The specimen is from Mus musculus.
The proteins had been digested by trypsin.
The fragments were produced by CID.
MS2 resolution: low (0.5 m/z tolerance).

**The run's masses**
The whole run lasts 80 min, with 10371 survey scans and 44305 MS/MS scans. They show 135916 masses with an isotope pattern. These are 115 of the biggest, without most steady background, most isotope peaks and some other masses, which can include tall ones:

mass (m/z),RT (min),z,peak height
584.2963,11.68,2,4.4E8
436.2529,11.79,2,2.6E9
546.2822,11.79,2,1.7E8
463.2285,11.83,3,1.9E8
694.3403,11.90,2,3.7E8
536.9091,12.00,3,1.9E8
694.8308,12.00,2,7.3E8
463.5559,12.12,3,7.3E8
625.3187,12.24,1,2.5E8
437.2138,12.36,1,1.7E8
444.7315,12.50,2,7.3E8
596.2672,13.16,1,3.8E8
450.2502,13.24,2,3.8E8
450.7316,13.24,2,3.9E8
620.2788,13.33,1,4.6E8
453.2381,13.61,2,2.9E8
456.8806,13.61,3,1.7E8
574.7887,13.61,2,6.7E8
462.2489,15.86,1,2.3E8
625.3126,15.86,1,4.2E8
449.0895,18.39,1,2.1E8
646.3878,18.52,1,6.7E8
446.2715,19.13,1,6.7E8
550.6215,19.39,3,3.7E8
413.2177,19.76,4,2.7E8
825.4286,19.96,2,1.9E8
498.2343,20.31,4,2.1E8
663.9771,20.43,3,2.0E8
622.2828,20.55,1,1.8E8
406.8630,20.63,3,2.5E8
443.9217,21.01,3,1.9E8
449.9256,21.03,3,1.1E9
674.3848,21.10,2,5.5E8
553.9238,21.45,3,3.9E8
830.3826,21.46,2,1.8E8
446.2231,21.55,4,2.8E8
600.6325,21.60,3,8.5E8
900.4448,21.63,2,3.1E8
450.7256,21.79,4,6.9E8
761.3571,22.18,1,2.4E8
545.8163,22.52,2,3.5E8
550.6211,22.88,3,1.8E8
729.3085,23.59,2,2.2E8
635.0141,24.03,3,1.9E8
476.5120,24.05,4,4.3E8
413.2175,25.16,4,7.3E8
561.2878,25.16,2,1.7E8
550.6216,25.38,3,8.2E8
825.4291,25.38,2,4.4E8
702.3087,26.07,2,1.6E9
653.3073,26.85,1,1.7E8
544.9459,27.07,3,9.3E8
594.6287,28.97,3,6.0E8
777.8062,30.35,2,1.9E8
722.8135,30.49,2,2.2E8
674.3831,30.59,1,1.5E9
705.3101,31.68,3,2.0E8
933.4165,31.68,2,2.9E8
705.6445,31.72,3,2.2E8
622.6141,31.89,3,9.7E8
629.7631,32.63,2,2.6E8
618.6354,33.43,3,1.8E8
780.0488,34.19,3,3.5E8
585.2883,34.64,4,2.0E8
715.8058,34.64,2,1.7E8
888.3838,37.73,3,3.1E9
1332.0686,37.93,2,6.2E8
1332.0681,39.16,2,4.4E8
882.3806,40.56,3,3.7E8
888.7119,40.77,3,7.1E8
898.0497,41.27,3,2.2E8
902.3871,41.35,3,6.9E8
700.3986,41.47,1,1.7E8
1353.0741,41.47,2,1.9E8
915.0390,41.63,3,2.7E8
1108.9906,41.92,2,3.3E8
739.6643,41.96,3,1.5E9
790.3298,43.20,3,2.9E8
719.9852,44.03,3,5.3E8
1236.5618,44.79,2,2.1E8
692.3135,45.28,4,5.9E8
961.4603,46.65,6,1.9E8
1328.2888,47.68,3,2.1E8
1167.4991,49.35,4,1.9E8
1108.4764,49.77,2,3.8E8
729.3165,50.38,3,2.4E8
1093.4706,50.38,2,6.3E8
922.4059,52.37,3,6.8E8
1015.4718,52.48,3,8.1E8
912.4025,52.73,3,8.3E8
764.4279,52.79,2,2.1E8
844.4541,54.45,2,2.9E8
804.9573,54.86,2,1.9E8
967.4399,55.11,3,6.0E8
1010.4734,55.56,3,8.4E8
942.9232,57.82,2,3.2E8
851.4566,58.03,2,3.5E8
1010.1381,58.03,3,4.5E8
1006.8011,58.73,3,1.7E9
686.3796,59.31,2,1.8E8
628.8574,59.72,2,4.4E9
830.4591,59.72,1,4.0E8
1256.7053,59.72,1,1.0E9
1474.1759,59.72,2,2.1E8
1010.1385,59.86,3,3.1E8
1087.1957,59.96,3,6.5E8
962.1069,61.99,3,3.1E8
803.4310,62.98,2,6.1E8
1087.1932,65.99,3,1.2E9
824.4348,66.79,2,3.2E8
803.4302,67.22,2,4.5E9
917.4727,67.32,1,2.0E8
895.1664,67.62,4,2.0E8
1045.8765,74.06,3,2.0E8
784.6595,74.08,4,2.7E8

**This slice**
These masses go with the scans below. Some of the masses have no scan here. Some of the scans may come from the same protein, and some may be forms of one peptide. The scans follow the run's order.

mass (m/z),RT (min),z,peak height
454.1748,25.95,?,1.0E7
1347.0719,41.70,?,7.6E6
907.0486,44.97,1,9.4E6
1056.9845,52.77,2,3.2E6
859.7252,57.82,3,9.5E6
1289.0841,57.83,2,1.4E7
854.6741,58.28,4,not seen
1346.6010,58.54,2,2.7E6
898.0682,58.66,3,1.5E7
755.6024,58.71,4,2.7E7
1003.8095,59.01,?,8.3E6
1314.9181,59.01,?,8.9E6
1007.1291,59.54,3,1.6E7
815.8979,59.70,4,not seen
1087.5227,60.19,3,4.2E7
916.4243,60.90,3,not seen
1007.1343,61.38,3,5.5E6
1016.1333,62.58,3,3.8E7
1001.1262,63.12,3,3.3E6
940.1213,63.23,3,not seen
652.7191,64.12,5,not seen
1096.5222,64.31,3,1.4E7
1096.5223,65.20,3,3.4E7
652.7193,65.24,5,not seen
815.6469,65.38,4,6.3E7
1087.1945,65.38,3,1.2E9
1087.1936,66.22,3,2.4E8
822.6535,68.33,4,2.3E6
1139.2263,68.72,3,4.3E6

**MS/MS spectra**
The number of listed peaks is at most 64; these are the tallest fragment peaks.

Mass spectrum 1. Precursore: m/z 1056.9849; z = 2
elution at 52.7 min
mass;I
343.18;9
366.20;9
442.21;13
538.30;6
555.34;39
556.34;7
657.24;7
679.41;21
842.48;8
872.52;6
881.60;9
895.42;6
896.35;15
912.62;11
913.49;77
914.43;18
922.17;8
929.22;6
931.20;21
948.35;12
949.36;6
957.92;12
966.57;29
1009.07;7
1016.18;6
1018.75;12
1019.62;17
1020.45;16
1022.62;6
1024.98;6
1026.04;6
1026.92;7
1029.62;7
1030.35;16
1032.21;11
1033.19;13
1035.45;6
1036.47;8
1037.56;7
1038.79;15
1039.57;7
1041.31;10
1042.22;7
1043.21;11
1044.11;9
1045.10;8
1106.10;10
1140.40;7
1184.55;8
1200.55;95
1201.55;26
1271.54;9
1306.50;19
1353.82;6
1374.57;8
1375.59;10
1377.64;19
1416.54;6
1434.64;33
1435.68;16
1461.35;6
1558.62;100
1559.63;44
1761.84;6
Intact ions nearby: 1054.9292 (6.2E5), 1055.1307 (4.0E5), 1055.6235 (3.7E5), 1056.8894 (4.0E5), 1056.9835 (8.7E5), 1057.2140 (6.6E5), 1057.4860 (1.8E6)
Identified fragments: 1558.62 is y13, 1200.55 is y10, 913.49 is b8, 1559.63 is y13 M+1, 555.34 is b5, 1434.64 is b12, 1201.55 is y10 M+1, 679.41 is y6, 914.43 is b8 M+1, 1435.68 is b12 M+1, 896.35 is b8-NH3, 442.21 is b4, 1271.54 is b11, 1374.57 is y11, 1184.55 is b10, 842.48 is y7, 556.34 is b5 M+1, 1761.84 is b15, 538.30 is b5-NH3, 895.42 is b8-H2O, 1416.54 is b12-H2O
Leading candidate: VINDLPSC[+71.0371]PC[+71.0371]SYPTEVAY (confidence 0.90)
Source protein: Isthmin-1 (Ism1, A2ATD1)

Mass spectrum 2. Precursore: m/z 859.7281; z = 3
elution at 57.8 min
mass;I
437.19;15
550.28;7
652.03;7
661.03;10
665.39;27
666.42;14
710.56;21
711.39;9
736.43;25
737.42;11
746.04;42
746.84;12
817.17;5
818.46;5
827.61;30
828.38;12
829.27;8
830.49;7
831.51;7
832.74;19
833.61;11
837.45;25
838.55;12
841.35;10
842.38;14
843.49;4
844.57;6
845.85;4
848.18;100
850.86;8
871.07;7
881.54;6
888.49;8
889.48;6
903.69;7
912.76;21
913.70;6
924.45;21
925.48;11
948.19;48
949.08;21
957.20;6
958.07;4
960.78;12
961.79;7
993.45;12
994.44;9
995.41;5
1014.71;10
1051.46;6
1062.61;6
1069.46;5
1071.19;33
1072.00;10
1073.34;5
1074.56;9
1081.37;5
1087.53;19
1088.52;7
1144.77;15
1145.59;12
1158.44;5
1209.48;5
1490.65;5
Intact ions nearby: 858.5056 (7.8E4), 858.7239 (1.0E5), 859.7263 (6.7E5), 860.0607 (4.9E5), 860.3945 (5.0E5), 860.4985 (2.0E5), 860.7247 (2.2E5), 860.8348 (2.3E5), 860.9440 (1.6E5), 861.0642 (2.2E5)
Identified fragments: 948.19 is b17-H2O++, 746.04 is b13++, 1071.19 is b19++, 827.61 is b14++, 665.39 is y5, 736.43 is y6, 837.45 is y7, 710.56 is b12++, 924.45 is y8, 1087.53 is y9, 1144.77 is b20++, 437.19 is y3, 666.42 is y5 M+1, 993.45 is b8, 838.55 is y7 M+1, 737.42 is y6 M+1, 925.48 is y8 M+1, 661.03 is b11++, 1014.71 is b18++, 994.44 is b8 M+1, 1088.52 is y9 M+1, 550.28 is y4, 871.07 is b15++, 957.20 is b17++, 1490.65 is b13, 1158.44 is y10, 1069.46 is y9-H2O, 818.46 is b14-H2O++
Leading candidate: LPSC[+71.0371]PC[+71.0371]SYPTEVAYSTADIFDR (confidence 0.90)
Source protein: Isthmin-1 (Ism1, A2ATD1)

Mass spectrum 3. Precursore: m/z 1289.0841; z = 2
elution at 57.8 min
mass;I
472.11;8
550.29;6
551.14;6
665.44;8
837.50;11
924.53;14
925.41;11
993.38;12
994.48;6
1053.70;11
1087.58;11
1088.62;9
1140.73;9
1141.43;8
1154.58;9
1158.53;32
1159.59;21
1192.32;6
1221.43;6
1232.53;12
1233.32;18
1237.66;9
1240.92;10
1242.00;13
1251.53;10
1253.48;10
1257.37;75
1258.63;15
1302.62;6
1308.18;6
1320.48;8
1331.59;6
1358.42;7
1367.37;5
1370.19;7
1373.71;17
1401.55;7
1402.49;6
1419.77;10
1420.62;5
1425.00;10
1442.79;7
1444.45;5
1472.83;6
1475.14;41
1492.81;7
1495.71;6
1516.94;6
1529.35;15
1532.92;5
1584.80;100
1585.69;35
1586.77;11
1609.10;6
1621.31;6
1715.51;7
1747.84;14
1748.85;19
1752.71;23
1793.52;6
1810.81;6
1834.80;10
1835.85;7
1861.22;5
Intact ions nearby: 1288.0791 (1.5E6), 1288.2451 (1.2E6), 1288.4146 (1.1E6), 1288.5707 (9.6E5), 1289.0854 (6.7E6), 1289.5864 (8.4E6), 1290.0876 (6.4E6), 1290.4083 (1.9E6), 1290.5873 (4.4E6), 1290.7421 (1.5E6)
Same neutral mass as scan 2, at another charge and at about the same time. Shared peaks include scan 2's b8, y4, y5, y7, y8, y9 and y10.
Identified fragments: 1584.80 is y14, 1257.37 is y11, 1585.69 is y14 M+1, 1158.53 is y10, 1159.59 is y10 M+1, 924.53 is y8, 1747.84 is y15, 1232.53 is y21++, 993.38 is b8, 1087.58 is y9, 1053.70 is y18++, 837.50 is y7, 1419.77 is b12, 1834.80 is y16, 1140.73 is y19++, 1088.62 is y9 M+1, 1320.48 is b11, 1141.43 is y10-NH3, 472.11 is b4, 665.44 is y5, 1401.55 is b12-H2O, 1835.85 is y16 M+1, 551.14 is b5-H2O, 550.29 is y4, 1302.62 is b11-H2O, 1472.83 is b13-H2O, 994.48 is b8 M+1, 1402.49 is b12-H2O M+1, 1420.62 is b12 M+1
Leading candidate: LPSC[+71.0371]PC[+71.0371]SYPTEVAYSTADIFDR (confidence 0.90)
Source protein: Isthmin-1 (Ism1, A2ATD1)

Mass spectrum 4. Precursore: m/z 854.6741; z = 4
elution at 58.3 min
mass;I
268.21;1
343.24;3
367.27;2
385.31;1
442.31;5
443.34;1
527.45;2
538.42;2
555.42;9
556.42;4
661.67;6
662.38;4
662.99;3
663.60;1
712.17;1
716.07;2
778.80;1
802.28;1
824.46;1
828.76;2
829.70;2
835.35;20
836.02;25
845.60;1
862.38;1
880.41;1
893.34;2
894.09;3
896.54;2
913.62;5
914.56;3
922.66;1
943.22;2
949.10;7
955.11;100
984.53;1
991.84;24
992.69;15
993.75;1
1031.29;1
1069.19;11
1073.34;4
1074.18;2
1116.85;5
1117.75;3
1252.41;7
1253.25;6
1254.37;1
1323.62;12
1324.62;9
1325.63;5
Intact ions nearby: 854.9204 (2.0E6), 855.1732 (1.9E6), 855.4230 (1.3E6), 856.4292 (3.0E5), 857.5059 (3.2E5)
Compared with scan 1, this peptide measures about 1302.71 Da heavier. The peaks in common include scan 1's b4, b5 and b8.
Identified fragments: 991.84 is y17++, 835.35 is y21+++, 555.42 is b5, 1252.41 is y21++, 913.62 is b8, 442.31 is b4, 1073.34 is y18++, 556.42 is b5 M+1, 914.56 is b8 M+1, 716.07 is y18+++, 443.34 is b4 M+1
Leading candidate: VINDLPSC[+71.0371]PC[+71.0371]SYPTEVAYSTADIFDRIKR (confidence 0.90)
Source protein: Isthmin-1 (Ism1, A2ATD1)

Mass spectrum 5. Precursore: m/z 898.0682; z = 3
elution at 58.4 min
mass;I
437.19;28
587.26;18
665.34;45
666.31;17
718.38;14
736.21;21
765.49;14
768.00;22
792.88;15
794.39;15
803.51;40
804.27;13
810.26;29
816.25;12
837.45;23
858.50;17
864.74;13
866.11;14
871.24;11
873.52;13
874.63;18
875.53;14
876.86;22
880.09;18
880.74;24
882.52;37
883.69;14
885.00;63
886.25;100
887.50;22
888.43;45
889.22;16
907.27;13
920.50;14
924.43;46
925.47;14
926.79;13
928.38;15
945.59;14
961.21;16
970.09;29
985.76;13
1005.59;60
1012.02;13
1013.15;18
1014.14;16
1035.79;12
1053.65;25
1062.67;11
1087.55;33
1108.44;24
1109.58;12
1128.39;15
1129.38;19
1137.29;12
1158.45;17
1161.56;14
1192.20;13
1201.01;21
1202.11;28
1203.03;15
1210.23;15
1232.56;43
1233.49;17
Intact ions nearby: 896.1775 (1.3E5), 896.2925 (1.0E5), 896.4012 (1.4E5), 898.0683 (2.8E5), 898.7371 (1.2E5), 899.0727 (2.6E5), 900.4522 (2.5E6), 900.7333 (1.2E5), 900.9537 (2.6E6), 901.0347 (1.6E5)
Against scan 2, the neutral mass is about 115.02 Da heavier. Shared peaks include that scan's y3, y5, y7, y8, y9 and y10. Shifted by that mass, divided by the ion's charge: that scan's b8 to 1108.44 (b9 here), b12++ to 768.00 (b13++ here), b13++ to 803.51 (b14++ here), b14++ to 885.00 (b15++ here), b20++ to 1202.11 (b21++ here).
Identified fragments: 885.00 is b15++, 924.43 is y8, 665.34 is y5, 1232.56 is y21++, 803.51 is b14++, 1087.55 is y9, 970.09 is b17-H2O++, 437.19 is y3, 1202.11 is b21++, 1053.65 is y18++, 1108.44 is b9, 837.45 is y7, 768.00 is b13++, 587.26 is b5, 874.63 is y15++, 1158.45 is y10, 792.88 is y14++, 794.39 is b14-H2O++, 718.38 is b12++ or y6-H2O, 925.47 is y8 M+1, 1109.58 is b9 M+1
Leading candidate: DLPSC[+71.0371]PC[+71.0371]SYPTEVAYSTADIFDR (confidence 0.90)
Source protein: Isthmin-1 (Ism1, A2ATD1)

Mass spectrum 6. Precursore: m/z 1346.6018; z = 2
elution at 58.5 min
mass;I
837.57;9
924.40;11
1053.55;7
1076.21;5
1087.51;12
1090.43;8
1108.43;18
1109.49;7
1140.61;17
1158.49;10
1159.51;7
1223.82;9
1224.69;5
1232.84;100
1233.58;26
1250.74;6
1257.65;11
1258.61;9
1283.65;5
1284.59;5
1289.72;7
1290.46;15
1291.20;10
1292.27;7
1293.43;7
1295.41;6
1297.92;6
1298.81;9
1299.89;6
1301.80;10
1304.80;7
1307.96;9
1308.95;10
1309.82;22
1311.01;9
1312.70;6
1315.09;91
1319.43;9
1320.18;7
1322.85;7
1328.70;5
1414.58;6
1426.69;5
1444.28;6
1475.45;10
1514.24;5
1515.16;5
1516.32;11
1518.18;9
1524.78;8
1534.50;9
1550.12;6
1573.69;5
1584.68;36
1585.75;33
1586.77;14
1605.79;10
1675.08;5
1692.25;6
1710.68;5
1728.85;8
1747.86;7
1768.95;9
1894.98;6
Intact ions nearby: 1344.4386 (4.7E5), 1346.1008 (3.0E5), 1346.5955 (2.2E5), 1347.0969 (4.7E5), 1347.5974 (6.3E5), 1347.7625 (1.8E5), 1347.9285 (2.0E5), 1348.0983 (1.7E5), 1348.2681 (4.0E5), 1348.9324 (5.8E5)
The same neutral mass as scan 5, in a different charge state and at about the same time. The peaks in common include scan 5's b9, y7, y8, y9, y10, y18++ and y21++.
Identified fragments: 1232.84 is y21++, 1584.68 is y14, 1585.75 is y14 M+1, 1108.43 is b9, 1140.61 is y19++ or y10-H2O, 1087.51 is y9, 1257.65 is y11, 924.40 is y8, 1605.79 is b14, 1158.49 is y10, 1534.50 is b13, 837.57 is y7, 1258.61 is y11 M+1, 1768.95 is b15, 1090.43 is b9-H2O, 1053.55 is y18++, 1109.49 is b9 M+1, 1159.51 is y10 M+1, 1747.86 is y15
Leading candidate: DLPSC[+71.0371]PC[+71.0371]SYPTEVAYSTADIFDR (confidence 0.90)
Source protein: Isthmin-1 (Ism1, A2ATD1)

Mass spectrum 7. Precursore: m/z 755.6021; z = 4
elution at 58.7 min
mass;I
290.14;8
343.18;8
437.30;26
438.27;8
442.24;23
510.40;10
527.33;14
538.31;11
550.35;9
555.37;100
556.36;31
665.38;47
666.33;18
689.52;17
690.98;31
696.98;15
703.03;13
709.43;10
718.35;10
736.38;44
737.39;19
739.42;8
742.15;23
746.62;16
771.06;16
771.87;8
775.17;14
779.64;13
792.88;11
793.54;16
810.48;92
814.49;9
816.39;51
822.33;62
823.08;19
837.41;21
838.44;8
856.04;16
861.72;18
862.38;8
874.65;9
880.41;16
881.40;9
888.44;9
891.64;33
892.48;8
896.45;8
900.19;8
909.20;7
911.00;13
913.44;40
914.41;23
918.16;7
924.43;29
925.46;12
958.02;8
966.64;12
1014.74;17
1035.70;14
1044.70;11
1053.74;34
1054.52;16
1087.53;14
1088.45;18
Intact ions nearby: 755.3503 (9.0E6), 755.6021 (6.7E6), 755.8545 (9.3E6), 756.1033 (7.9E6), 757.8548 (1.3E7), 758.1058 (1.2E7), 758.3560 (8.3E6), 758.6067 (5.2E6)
Identified fragments: 555.37 is b5, 665.38 is y5, 736.38 is y6, 913.44 is b8, 1053.74 is y18++, 556.36 is b5 M+1, 924.43 is y8, 437.30 is y3, 442.24 is b4, 914.41 is b8 M+1, 837.41 is y7, 737.39 is y6 M+1, 666.33 is y5 M+1, 1087.53 is y9, 527.33 is a5, 925.46 is y8 M+1, 966.64 is b17++, 538.31 is b5-NH3, 792.88 is y14++, 718.35 is y6-H2O, 874.65 is y15++, 550.35 is y4, 896.45 is b8-NH3, 838.44 is y7 M+1, 438.27 is y3 M+1, 290.14 is y2, 739.42 is b7, 918.16 is y16++
Leading candidate: VINDLPSC[+71.0371]PC[+71.0371]SYPTEVAYSTADIFDR at M+1 (confidence 0.90)
Source protein: Isthmin-1 (Ism1, A2ATD1)

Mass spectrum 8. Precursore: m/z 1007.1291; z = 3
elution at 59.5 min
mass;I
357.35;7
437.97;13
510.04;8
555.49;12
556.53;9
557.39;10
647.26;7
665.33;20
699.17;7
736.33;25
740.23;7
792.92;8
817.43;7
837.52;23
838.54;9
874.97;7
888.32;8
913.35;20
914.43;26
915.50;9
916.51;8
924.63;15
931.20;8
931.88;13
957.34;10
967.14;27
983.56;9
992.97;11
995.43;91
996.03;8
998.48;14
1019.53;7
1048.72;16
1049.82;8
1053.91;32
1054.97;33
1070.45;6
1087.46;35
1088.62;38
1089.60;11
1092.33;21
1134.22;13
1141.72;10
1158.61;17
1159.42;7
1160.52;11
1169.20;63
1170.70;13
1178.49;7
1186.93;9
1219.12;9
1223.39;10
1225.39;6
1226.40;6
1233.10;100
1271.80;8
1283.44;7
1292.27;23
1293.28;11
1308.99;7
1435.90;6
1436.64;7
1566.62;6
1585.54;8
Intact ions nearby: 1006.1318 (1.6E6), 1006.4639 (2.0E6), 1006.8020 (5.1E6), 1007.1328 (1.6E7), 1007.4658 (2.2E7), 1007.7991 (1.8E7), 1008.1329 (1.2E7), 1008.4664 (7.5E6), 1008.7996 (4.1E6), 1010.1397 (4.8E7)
Identified fragments: nothing assigned
Leading candidate: unassigned

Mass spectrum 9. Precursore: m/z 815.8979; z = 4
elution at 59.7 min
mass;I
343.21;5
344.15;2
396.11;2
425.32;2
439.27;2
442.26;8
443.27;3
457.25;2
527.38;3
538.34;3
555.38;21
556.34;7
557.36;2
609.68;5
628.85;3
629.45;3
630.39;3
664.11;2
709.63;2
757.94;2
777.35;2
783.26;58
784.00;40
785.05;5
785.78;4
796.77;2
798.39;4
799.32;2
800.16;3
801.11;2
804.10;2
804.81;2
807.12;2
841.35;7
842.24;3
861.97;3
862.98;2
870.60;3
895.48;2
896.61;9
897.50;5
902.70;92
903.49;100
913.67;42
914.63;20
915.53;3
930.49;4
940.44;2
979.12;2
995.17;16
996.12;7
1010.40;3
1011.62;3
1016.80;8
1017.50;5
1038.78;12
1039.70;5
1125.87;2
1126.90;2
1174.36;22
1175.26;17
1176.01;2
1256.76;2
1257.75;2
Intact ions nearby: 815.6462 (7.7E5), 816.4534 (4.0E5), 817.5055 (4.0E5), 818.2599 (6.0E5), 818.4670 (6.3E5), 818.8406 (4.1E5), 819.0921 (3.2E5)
Identified fragments: 902.70 is y23+++, 783.26 is y20+++, 913.67 is y16++, 1174.36 is y20++, 555.38 is b5, 995.17 is y17++, 1038.78 is y18++, 896.61 is b8-NH3 or y23-H2O+++, 442.26 is b4, 556.34 is b5 M+1, 1010.40 is b9, 538.34 is b5-NH3, 443.27 is b4 M+1, 895.48 is b8-H2O, 1125.87 is y19++
Leading candidate: VINDLPSC[+71.0371]PC[+71.0371]SYPTEVAYSTADIFDRIK at M+1 (confidence 0.80); else VIN[+0.9840]DLPSC[+71.0371]PC[+71.0371]SYPTEVAYSTADIFDRIK (confidence 0.10)
Source protein: Isthmin-1 (Ism1, A2ATD1)

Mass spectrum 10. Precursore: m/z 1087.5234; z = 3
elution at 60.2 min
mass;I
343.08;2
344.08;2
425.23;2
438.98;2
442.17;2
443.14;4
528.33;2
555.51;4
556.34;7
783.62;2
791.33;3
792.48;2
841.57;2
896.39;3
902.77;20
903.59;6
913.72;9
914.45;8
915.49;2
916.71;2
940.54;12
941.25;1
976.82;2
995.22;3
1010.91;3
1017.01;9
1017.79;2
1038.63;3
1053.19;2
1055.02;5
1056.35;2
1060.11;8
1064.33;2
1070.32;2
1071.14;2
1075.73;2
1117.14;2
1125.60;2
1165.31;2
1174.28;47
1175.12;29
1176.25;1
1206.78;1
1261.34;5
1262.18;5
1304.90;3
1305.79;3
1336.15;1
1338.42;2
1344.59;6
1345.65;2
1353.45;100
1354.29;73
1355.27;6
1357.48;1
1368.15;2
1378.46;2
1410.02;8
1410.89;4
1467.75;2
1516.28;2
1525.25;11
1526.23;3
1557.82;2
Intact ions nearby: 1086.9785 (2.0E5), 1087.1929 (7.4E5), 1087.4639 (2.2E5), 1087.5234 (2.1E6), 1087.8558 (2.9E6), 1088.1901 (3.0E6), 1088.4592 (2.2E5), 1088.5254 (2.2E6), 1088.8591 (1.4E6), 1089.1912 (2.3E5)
Identified fragments: 1353.45 is y23++, 1174.28 is y20++, 902.77 is y23+++, 940.54 is y24+++, 913.72 is y16++, 1017.01 is y26+++, 914.45 is b8, 1410.02 is y24++, 556.34 is b5, 1261.34 is y21++, 443.14 is b4, 1304.90 is y22++, 1038.63 is y18++, 791.33 is y6, 896.39 is b8-H2O, 995.22 is y17++, 528.33 is a5, 915.49 is b8 M+1, 792.48 is y6 M+1
Leading candidate: VIN[+0.9840]DLPSC[+71.0371]PC[+71.0371]SYPTEVAYSTADIFDRIK (confidence 0.60)
Source protein: Isthmin-1 (Ism1, A2ATD1), if the peptide is right

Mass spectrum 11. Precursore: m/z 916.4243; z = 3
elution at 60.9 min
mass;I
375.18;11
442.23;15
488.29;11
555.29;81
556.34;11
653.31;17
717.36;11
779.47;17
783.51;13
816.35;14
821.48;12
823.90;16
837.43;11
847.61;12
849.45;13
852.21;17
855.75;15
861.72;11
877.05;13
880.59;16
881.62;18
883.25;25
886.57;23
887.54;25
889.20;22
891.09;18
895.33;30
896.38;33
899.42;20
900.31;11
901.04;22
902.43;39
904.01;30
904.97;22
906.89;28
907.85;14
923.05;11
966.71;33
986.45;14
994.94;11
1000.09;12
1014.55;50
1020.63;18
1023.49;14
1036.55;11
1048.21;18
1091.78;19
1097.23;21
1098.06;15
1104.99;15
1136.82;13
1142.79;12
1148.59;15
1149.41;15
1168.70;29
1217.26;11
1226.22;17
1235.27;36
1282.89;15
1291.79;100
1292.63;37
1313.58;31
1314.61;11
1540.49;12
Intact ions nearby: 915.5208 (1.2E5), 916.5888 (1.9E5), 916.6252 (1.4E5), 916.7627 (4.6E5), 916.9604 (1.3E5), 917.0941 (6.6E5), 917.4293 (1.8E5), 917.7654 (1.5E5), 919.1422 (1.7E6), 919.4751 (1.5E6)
Compared with scan 1, this peptide measures about 634.30 Da heavier. Recurring here: that scan's b4 and b5. Shifted by that mass: scan 1's y6 to 1313.58 (y12 here).
Identified fragments: 1291.79 is b23++, 555.29 is b5, 1235.27 is b22++, 896.38 is b8-NH3, 966.71 is b17++, 1313.58 is y12, 895.33 is b8-H2O, 1168.70 is b21-H2O++, 887.54 is y8, 1091.78 is b19++, 881.62 is b15++, 1048.21 is b18++, 1226.22 is b22-H2O++, 653.31 is y6, 442.23 is b4, 986.45 is y9, 816.35 is y7, 1314.61 is y12 M+1, 556.34 is b5 M+1
Leading candidate: VINDLPSC[+71.0371]PC[+71.0371]SYPTEVAYSTADIF (confidence 0.90)
Source protein: Isthmin-1 (Ism1, A2ATD1)

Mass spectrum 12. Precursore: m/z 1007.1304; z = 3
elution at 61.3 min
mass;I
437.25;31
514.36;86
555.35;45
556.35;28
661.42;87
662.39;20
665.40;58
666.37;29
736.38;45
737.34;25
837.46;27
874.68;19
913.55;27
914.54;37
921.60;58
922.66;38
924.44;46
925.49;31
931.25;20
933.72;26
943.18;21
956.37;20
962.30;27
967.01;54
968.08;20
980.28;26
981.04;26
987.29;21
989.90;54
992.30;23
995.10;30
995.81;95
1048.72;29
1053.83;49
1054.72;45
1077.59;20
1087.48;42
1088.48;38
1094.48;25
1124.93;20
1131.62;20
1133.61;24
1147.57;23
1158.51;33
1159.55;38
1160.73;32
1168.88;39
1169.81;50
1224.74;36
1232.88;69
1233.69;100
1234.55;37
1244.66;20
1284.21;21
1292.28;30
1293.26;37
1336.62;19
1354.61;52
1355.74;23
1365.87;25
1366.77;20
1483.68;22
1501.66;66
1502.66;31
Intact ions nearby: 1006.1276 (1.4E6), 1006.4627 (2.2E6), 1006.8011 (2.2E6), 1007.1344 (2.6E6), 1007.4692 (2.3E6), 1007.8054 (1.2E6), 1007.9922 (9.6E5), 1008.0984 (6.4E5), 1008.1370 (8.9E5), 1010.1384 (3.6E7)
Identified fragments: 1232.88 is y21++, 665.40 is y5, 967.01 is b17++, 1053.83 is y18++, 924.44 is y8, 736.38 is y6, 1087.48 is y9, 914.54 is b8, 1158.51 is y10, 437.25 is y3, 925.49 is y8 M+1, 1292.28 is b23++, 1048.72 is b18++, 666.37 is y5 M+1, 837.46 is y7, 737.34 is y6 M+1, 1365.87 is b24++, 1133.61 is b20-H2O++, 931.25 is b16++, 1131.62 is y19-H2O++, 874.68 is y15++
Leading candidate: VIN[+0.9840]DLPSC[+71.0371]PC[+71.0371]SYPTEVAYSTADIFDR (confidence 0.50)
Source protein: Isthmin-1 (Ism1, A2ATD1), if the peptide is right

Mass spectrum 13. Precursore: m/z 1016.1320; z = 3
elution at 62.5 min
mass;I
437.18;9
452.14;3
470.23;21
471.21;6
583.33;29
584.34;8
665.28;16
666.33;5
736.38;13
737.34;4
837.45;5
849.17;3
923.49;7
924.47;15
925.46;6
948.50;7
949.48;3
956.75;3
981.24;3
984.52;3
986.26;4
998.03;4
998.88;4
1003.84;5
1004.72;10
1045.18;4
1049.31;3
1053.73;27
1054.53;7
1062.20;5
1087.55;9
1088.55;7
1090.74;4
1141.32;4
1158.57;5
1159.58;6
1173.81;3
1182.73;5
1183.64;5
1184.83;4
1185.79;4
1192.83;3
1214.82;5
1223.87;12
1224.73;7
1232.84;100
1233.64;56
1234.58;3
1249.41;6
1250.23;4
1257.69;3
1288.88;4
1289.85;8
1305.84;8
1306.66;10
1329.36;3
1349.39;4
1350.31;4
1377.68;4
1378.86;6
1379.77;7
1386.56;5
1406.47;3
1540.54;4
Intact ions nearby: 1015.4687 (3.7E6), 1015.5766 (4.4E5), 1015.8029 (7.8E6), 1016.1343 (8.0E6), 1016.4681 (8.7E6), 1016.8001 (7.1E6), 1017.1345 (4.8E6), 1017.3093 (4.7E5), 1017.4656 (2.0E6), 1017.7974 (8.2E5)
Identified fragments: 1232.84 is y21++, 583.33 is b5, 1053.73 is y18++, 470.23 is b4, 665.28 is y5, 924.47 is y8, 736.38 is y6, 1223.87 is y21-H2O++ or y21-NH3++, 1004.72 is y17++, 1087.55 is y9, 437.18 is y3, 584.34 is b5 M+1, 923.49 is b8-H2O, 1088.55 is y9 M+1, 925.46 is y8 M+1, 471.21 is b4 M+1, 837.45 is y7, 1158.57 is y10, 666.33 is y5 M+1, 737.34 is y6 M+1, 1257.69 is y11
Leading candidate: [+27.9949]-VINDLPSC[+71.0371]PC[+71.0371]SYPTEVAYSTADIFDR (confidence 0.40)
Source protein: Isthmin-1 (Ism1, A2ATD1), if the peptide is right

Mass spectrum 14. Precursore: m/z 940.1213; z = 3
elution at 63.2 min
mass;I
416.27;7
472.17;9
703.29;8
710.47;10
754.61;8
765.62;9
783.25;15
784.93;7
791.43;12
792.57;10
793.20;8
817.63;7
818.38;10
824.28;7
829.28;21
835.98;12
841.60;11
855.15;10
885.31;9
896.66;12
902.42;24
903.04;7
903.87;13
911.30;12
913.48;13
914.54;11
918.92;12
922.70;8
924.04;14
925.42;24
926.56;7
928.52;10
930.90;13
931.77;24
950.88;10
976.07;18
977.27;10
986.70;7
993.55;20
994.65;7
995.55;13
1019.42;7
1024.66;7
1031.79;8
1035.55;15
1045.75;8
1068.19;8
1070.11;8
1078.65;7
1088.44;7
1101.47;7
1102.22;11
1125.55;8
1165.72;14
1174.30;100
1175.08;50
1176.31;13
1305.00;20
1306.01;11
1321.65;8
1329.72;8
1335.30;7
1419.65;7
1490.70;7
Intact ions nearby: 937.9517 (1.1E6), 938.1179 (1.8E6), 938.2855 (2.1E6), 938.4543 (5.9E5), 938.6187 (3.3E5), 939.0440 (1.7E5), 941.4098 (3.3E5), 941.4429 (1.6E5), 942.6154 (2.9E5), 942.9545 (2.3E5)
Against scan 2, the neutral mass is about 241.18 Da heavier. Shared peaks include that scan's b8, b12++ and b13. Moved by the same mass: scan 2's y4 to 791.43 (y6 here), y7 to 1078.65 (y9 here), y8 to 1165.72 (y10 here).
Identified fragments: 1174.30 is y20++, 993.55 is b8, 1305.00 is y22++, 783.25 is y20+++, 1165.72 is y10, 913.48 is y16++, 791.43 is y6, 710.47 is b12++, 472.17 is b4, 1125.55 is y19++, 1419.65 is b12, 994.65 is b8 M+1, 416.27 is y3, 1078.65 is y9, 1490.70 is b13
Leading candidate: LPSC[+71.0371]PC[+71.0371]SYPTEVAYSTADIFDRIK (confidence 0.90)
Source protein: Isthmin-1 (Ism1, A2ATD1)

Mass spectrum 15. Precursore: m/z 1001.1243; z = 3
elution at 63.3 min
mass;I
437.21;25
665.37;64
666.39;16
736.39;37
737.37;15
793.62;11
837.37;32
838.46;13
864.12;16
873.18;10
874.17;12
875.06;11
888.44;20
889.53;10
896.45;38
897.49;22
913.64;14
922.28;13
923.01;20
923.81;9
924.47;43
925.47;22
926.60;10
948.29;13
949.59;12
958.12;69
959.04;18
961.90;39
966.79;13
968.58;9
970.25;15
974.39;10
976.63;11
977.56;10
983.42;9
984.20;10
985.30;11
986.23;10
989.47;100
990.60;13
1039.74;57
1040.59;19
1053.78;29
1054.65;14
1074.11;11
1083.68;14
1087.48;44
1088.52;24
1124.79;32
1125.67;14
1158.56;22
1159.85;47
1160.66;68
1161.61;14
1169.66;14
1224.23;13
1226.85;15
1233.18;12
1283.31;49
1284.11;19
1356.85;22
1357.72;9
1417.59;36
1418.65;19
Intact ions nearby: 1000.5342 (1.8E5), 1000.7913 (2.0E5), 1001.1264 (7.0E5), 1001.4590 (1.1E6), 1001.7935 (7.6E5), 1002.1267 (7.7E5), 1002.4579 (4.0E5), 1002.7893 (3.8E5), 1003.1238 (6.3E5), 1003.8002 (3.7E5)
Identified fragments: 958.12 is b17++, 665.37 is y5, 1039.74 is b18++, 1283.31 is b23++, 1087.48 is y9, 924.47 is y8, 896.45 is b8, 736.39 is y6, 1417.59 is b12, 1124.79 is b20-H2O++, 837.37 is y7, 1053.78 is y18++, 437.21 is y3, 1088.52 is y9 M+1, 1356.85 is b24++, 1158.56 is y10, 897.49 is b8 M+1, 925.47 is y8 M+1, 1418.65 is b12 M+1, 666.39 is y5 M+1, 864.12 is b15-H2O++, 1226.85 is b22++, 737.37 is y6 M+1, 913.64 is b16-H2O++, 838.46 is y7 M+1, 1074.11 is b19-H2O++, 873.18 is b15++
Leading candidate: VIN[-17.0265]DLPSC[+71.0371]PC[+71.0371]SYPTEVAYSTADIFDR (confidence 0.35)
Source protein: Isthmin-1 (Ism1, A2ATD1), if the peptide is right

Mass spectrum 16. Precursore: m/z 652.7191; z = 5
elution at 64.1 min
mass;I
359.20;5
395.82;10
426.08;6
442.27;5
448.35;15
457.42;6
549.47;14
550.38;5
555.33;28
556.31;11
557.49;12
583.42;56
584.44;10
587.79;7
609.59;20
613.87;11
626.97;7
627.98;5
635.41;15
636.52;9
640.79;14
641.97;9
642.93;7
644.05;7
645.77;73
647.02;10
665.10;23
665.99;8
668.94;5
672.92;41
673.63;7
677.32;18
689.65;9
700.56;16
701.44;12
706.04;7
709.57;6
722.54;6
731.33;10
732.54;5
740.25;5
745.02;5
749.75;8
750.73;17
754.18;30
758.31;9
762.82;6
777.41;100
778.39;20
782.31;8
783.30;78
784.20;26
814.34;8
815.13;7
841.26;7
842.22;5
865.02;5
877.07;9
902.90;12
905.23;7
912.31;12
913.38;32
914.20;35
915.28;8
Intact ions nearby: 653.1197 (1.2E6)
Compared with scan 4, this peptide measures about 156.11 Da lighter. Recurring here: scan 4's b4 and b5. Moved by the same mass, divided by the ion's charge: that scan's y21+++ to 783.30 (y20+++ here).
Identified fragments: 783.30 is y20+++, 583.42 is y10++, 913.38 is b8 or y16++, 555.33 is b5, 665.10 is y11++, 609.59 is y16+++, 700.56 is y12++, 635.41 is b6-NH3, 556.31 is b5 M+1, 814.34 is y14++, 442.27 is b4, 865.02 is y15++
Leading candidate: VINDLPSC[+71.0371]PC[+71.0371]SYPTEVAYSTADIFDRIK (confidence 0.90)
Source protein: Isthmin-1 (Ism1, A2ATD1)

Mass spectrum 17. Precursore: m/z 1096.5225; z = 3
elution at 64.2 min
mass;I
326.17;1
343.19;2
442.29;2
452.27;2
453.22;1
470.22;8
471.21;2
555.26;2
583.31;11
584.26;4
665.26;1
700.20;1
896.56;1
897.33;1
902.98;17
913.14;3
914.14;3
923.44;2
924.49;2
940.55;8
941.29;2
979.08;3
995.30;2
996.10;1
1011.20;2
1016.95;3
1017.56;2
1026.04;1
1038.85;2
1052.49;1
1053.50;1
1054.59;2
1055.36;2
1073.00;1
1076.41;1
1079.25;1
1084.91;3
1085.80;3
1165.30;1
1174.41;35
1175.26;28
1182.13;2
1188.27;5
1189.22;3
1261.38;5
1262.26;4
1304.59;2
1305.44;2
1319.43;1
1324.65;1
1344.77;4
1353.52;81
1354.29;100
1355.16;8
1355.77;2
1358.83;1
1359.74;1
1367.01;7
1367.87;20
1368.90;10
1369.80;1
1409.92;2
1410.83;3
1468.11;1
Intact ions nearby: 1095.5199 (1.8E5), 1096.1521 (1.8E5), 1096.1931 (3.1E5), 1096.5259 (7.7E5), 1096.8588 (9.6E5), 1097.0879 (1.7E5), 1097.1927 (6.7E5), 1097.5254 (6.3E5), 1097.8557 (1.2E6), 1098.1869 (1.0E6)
Identified fragments: 1353.52 is y23++, 1174.41 is y20++, 583.31 is b5, 470.22 is b4, 1261.38 is y21++, 584.26 is b5 M+1, 471.21 is b4 M+1, 995.30 is y17++, 941.29 is b8
Leading candidate: [+27.9949]-VINDLPSC[+71.0371]PC[+71.0371]SYPTEVAYSTADIFDRIK (confidence 0.35)
Source protein: Isthmin-1 (Ism1, A2ATD1), if the peptide is right

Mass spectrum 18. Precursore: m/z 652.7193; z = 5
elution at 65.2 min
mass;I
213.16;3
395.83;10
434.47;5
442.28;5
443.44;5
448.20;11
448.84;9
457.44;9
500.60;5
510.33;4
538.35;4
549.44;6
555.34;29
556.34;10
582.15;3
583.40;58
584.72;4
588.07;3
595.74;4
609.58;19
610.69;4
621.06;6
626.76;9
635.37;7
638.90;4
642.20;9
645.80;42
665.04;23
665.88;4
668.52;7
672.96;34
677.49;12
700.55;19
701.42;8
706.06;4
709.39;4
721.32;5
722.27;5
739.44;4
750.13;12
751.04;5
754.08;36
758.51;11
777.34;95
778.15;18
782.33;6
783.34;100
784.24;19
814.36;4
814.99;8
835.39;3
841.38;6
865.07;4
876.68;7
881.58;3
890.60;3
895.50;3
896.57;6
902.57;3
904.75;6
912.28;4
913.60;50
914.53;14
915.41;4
The same precursor as scan 16. The peaks in common include scan 16's b4, b5, y10++, y11++, y12++, y15++, y16+++ and y20+++.
Identified fragments: 783.34 is y20+++, 583.40 is y10++, 913.60 is y16++, 555.34 is b5, 665.04 is y11++, 700.55 is y12++, 609.58 is y16+++, 750.13 is y13++, 556.34 is b5 M+1, 457.44 is b8++, 635.37 is b6-NH3, 442.28 is b4, 739.44 is b7, 865.07 is y15++, 895.50 is b8-H2O, 213.16 is b2
Leading candidate: VINDLPSC[+71.0371]PC[+71.0371]SYPTEVAYSTADIFDRIK (confidence 0.90)
Source protein: Isthmin-1 (Ism1, A2ATD1)

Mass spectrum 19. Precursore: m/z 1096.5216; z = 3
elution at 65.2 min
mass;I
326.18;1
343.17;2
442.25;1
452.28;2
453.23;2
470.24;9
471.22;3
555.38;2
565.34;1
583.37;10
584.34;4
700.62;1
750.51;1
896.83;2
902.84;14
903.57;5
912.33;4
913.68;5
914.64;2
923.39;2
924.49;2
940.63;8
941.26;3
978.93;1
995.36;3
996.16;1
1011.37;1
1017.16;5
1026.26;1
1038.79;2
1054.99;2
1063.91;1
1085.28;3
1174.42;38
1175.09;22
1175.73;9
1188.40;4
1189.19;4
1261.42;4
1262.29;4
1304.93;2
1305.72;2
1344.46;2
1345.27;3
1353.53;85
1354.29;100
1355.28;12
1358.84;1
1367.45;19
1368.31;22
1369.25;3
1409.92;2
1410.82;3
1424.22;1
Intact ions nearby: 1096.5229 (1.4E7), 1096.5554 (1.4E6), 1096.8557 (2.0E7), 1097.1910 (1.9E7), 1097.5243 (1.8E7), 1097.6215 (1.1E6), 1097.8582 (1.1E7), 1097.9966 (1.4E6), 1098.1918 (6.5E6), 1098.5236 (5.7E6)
Identified fragments: 1353.53 is y23++, 1174.42 is y20++, 902.84 is y23+++, 583.37 is b5, 470.24 is b4, 913.68 is y16++, 1261.42 is y21++, 584.34 is b5 M+1, 471.22 is b4 M+1, 941.26 is b8, 995.36 is y17++, 1304.93 is y22++, 923.39 is b8-H2O, 555.38 is a5
Leading candidate: [+27.9949]-VINDLPSC[+71.0371]PC[+71.0371]SYPTEVAYSTADIFDRIK (confidence 0.35)
Source protein: Isthmin-1 (Ism1, A2ATD1), if the peptide is right

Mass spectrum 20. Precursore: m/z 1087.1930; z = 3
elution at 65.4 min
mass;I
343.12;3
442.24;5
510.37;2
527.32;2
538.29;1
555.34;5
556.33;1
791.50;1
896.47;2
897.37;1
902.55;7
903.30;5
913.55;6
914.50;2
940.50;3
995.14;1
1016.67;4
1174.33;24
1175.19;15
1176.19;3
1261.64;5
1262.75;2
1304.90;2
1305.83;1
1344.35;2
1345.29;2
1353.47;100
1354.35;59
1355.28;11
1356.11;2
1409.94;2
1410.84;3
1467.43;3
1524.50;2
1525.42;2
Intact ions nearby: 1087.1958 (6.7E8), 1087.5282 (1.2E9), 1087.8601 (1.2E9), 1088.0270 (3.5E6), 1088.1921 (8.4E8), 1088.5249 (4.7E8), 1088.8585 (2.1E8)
Relative to scan 4, this peptide measures about 156.11 Da lighter. Recurring here: scan 4's b4 and b5. Moved by the same mass, divided by the ion's charge: that scan's y21++ to 1174.33 (y20++ here).
Identified fragments: 1353.47 is y23++, 1174.33 is y20++, 902.55 is y23+++, 442.24 is b4, 555.34 is b5, 1016.67 is y26+++, 940.50 is y24+++, 1467.43 is y25++, 1409.94 is y24++, 1304.90 is y22++, 1344.35 is y23-H2O++, 556.33 is b5 M+1, 791.50 is y6
Leading candidate: VINDLPSC[+71.0371]PC[+71.0371]SYPTEVAYSTADIFDRIK (confidence 0.90)
Source protein: Isthmin-1 (Ism1, A2ATD1)

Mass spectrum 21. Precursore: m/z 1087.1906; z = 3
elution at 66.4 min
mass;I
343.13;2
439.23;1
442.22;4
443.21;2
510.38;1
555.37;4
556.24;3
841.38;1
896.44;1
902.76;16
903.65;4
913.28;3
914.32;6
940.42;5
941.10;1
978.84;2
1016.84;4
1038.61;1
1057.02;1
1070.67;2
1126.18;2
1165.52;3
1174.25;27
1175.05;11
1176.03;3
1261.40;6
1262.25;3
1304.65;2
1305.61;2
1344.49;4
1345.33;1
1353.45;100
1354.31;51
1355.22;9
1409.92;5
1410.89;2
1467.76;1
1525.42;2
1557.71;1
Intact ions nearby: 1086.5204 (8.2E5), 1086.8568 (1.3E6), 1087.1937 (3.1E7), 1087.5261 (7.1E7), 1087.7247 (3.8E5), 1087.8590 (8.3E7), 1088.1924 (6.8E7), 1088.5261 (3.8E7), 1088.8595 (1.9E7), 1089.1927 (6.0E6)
Same precursor as scan 20. Shared peaks include scan 20's b4, b5, y20++, y23++, y23+++, y24++ and y24+++.
Identified fragments: 1353.45 is y23++, 1174.25 is y20++, 902.76 is y23+++, 1261.40 is y21++, 940.42 is y24+++, 1409.92 is y24++, 442.22 is b4, 555.37 is b5, 1165.52 is y10
Leading candidate: VINDLPSC[+71.0371]PC[+71.0371]SYPTEVAYSTADIFDRIK (confidence 0.90)
Source protein: Isthmin-1 (Ism1, A2ATD1)

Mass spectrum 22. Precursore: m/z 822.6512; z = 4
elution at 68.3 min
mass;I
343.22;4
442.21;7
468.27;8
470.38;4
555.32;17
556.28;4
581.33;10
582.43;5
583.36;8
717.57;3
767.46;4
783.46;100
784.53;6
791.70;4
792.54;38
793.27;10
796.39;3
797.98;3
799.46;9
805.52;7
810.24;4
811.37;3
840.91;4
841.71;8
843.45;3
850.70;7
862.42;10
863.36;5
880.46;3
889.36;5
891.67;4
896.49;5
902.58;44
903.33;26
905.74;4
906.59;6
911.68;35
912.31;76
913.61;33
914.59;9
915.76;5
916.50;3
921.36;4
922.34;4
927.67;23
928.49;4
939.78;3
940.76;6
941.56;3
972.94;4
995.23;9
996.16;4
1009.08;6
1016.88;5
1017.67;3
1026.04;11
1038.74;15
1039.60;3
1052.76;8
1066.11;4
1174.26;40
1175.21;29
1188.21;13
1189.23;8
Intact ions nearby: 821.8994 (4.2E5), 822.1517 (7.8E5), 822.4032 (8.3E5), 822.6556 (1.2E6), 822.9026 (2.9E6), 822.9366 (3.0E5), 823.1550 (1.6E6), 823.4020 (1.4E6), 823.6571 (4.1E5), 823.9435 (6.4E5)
Identified fragments: nothing assigned
Leading candidate: no confident match

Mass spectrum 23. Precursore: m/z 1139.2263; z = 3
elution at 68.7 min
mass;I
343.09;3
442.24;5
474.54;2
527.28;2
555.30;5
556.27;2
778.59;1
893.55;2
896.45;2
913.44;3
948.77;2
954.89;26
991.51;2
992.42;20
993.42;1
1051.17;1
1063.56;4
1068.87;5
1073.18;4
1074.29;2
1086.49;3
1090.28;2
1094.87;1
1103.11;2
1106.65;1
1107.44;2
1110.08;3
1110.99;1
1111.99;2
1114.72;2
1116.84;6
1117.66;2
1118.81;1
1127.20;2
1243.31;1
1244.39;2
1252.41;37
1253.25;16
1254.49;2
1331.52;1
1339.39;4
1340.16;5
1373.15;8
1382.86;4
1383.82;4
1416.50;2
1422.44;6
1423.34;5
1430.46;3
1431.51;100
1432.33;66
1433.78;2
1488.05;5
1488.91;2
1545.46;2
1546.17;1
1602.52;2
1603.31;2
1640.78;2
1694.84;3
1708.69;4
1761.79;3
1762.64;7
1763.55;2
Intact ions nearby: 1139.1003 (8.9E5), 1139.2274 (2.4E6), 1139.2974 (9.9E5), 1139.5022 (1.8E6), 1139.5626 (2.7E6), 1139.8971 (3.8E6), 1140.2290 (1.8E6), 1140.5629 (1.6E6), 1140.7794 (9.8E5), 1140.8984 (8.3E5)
The same neutral mass as scan 4, in a different charge state, but 10 min later. Recurring here: that scan's b4, b5, b8, y18++ and y21++.
Identified fragments: 1431.51 is y24++, 1252.41 is y21++, 954.89 is y24+++, 992.42 is b9-H2O or y25+++, 1116.84 is y19++, 442.24 is b4, 1488.05 is y25++, 555.30 is b5, 1339.39 is y22++, 1382.86 is y23++, 1073.18 is y18++, 913.44 is b8, 1761.79 is b15, 1416.50 is b12-H2O, 1602.52 is y27++, 556.27 is b5 M+1
Leading candidate: VINDLPSC[+71.0371]PC[+71.0371]SYPTEVAYSTADIFDRIKR (confidence 0.90)
Source protein: Isthmin-1 (Ism1, A2ATD1)

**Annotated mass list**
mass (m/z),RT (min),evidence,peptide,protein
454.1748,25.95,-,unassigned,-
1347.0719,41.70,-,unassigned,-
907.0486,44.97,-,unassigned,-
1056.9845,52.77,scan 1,VINDLPSC[+71.0371]PC[+71.0371]SYPTEVAY,Ism1
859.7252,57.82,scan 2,LPSC[+71.0371]PC[+71.0371]SYPTEVAYSTADIFDR,Ism1
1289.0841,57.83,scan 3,LPSC[+71.0371]PC[+71.0371]SYPTEVAYSTADIFDR,Ism1
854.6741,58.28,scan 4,VINDLPSC[+71.0371]PC[+71.0371]SYPTEVAYSTADIFDRIKR,Ism1
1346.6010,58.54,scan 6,DLPSC[+71.0371]PC[+71.0371]SYPTEVAYSTADIFDR,Ism1
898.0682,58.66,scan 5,DLPSC[+71.0371]PC[+71.0371]SYPTEVAYSTADIFDR,Ism1
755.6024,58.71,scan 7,VINDLPSC[+71.0371]PC[+71.0371]SYPTEVAYSTADIFDR at M+1,Ism1
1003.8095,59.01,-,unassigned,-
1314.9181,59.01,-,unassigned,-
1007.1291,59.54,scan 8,unassigned,-
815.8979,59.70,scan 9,VINDLPSC[+71.0371]PC[+71.0371]SYPTEVAYSTADIFDRIK at M+1 (uncertain),Ism1
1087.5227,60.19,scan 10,VIN[+0.9840]DLPSC[+71.0371]PC[+71.0371]SYPTEVAYSTADIFDRIK (uncertain),"Ism1, if the peptide is right"
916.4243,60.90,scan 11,VINDLPSC[+71.0371]PC[+71.0371]SYPTEVAYSTADIF,Ism1
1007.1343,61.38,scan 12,VIN[+0.9840]DLPSC[+71.0371]PC[+71.0371]SYPTEVAYSTADIFDR (only a guess),"Ism1, if the peptide is right"
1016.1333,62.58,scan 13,[+27.9949]-VINDLPSC[+71.0371]PC[+71.0371]SYPTEVAYSTADIFDR (only a guess),"Ism1, if the peptide is right"
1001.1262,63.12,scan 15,VIN[-17.0265]DLPSC[+71.0371]PC[+71.0371]SYPTEVAYSTADIFDR (only a guess),"Ism1, if the peptide is right"
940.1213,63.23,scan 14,LPSC[+71.0371]PC[+71.0371]SYPTEVAYSTADIFDRIK,Ism1
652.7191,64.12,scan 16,VINDLPSC[+71.0371]PC[+71.0371]SYPTEVAYSTADIFDRIK,Ism1
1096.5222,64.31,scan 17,[+27.9949]-VINDLPSC[+71.0371]PC[+71.0371]SYPTEVAYSTADIFDRIK (only a guess),"Ism1, if the peptide is right"
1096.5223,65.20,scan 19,[+27.9949]-VINDLPSC[+71.0371]PC[+71.0371]SYPTEVAYSTADIFDRIK (only a guess),"Ism1, if the peptide is right"
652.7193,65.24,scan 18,VINDLPSC[+71.0371]PC[+71.0371]SYPTEVAYSTADIFDRIK,Ism1
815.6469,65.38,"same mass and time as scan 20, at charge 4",VINDLPSC[+71.0371]PC[+71.0371]SYPTEVAYSTADIFDRIK,Ism1
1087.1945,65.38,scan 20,VINDLPSC[+71.0371]PC[+71.0371]SYPTEVAYSTADIFDRIK,Ism1
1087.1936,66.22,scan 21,VINDLPSC[+71.0371]PC[+71.0371]SYPTEVAYSTADIFDRIK,Ism1
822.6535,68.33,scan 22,unassigned,-
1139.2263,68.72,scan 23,VINDLPSC[+71.0371]PC[+71.0371]SYPTEVAYSTADIFDRIKR,Ism1

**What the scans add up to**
- Scans 1, 2, 3, 4, 5, 6, 7, 9, 11, 14, 16, 18, 20, 21 and 23: 8 peptides of Isthmin-1 (Ism1, A2ATD1). These scans cover residues 305-333 of its 454 residues. Scans 10, 12, 13, 15, 17 and 19 may belong here too.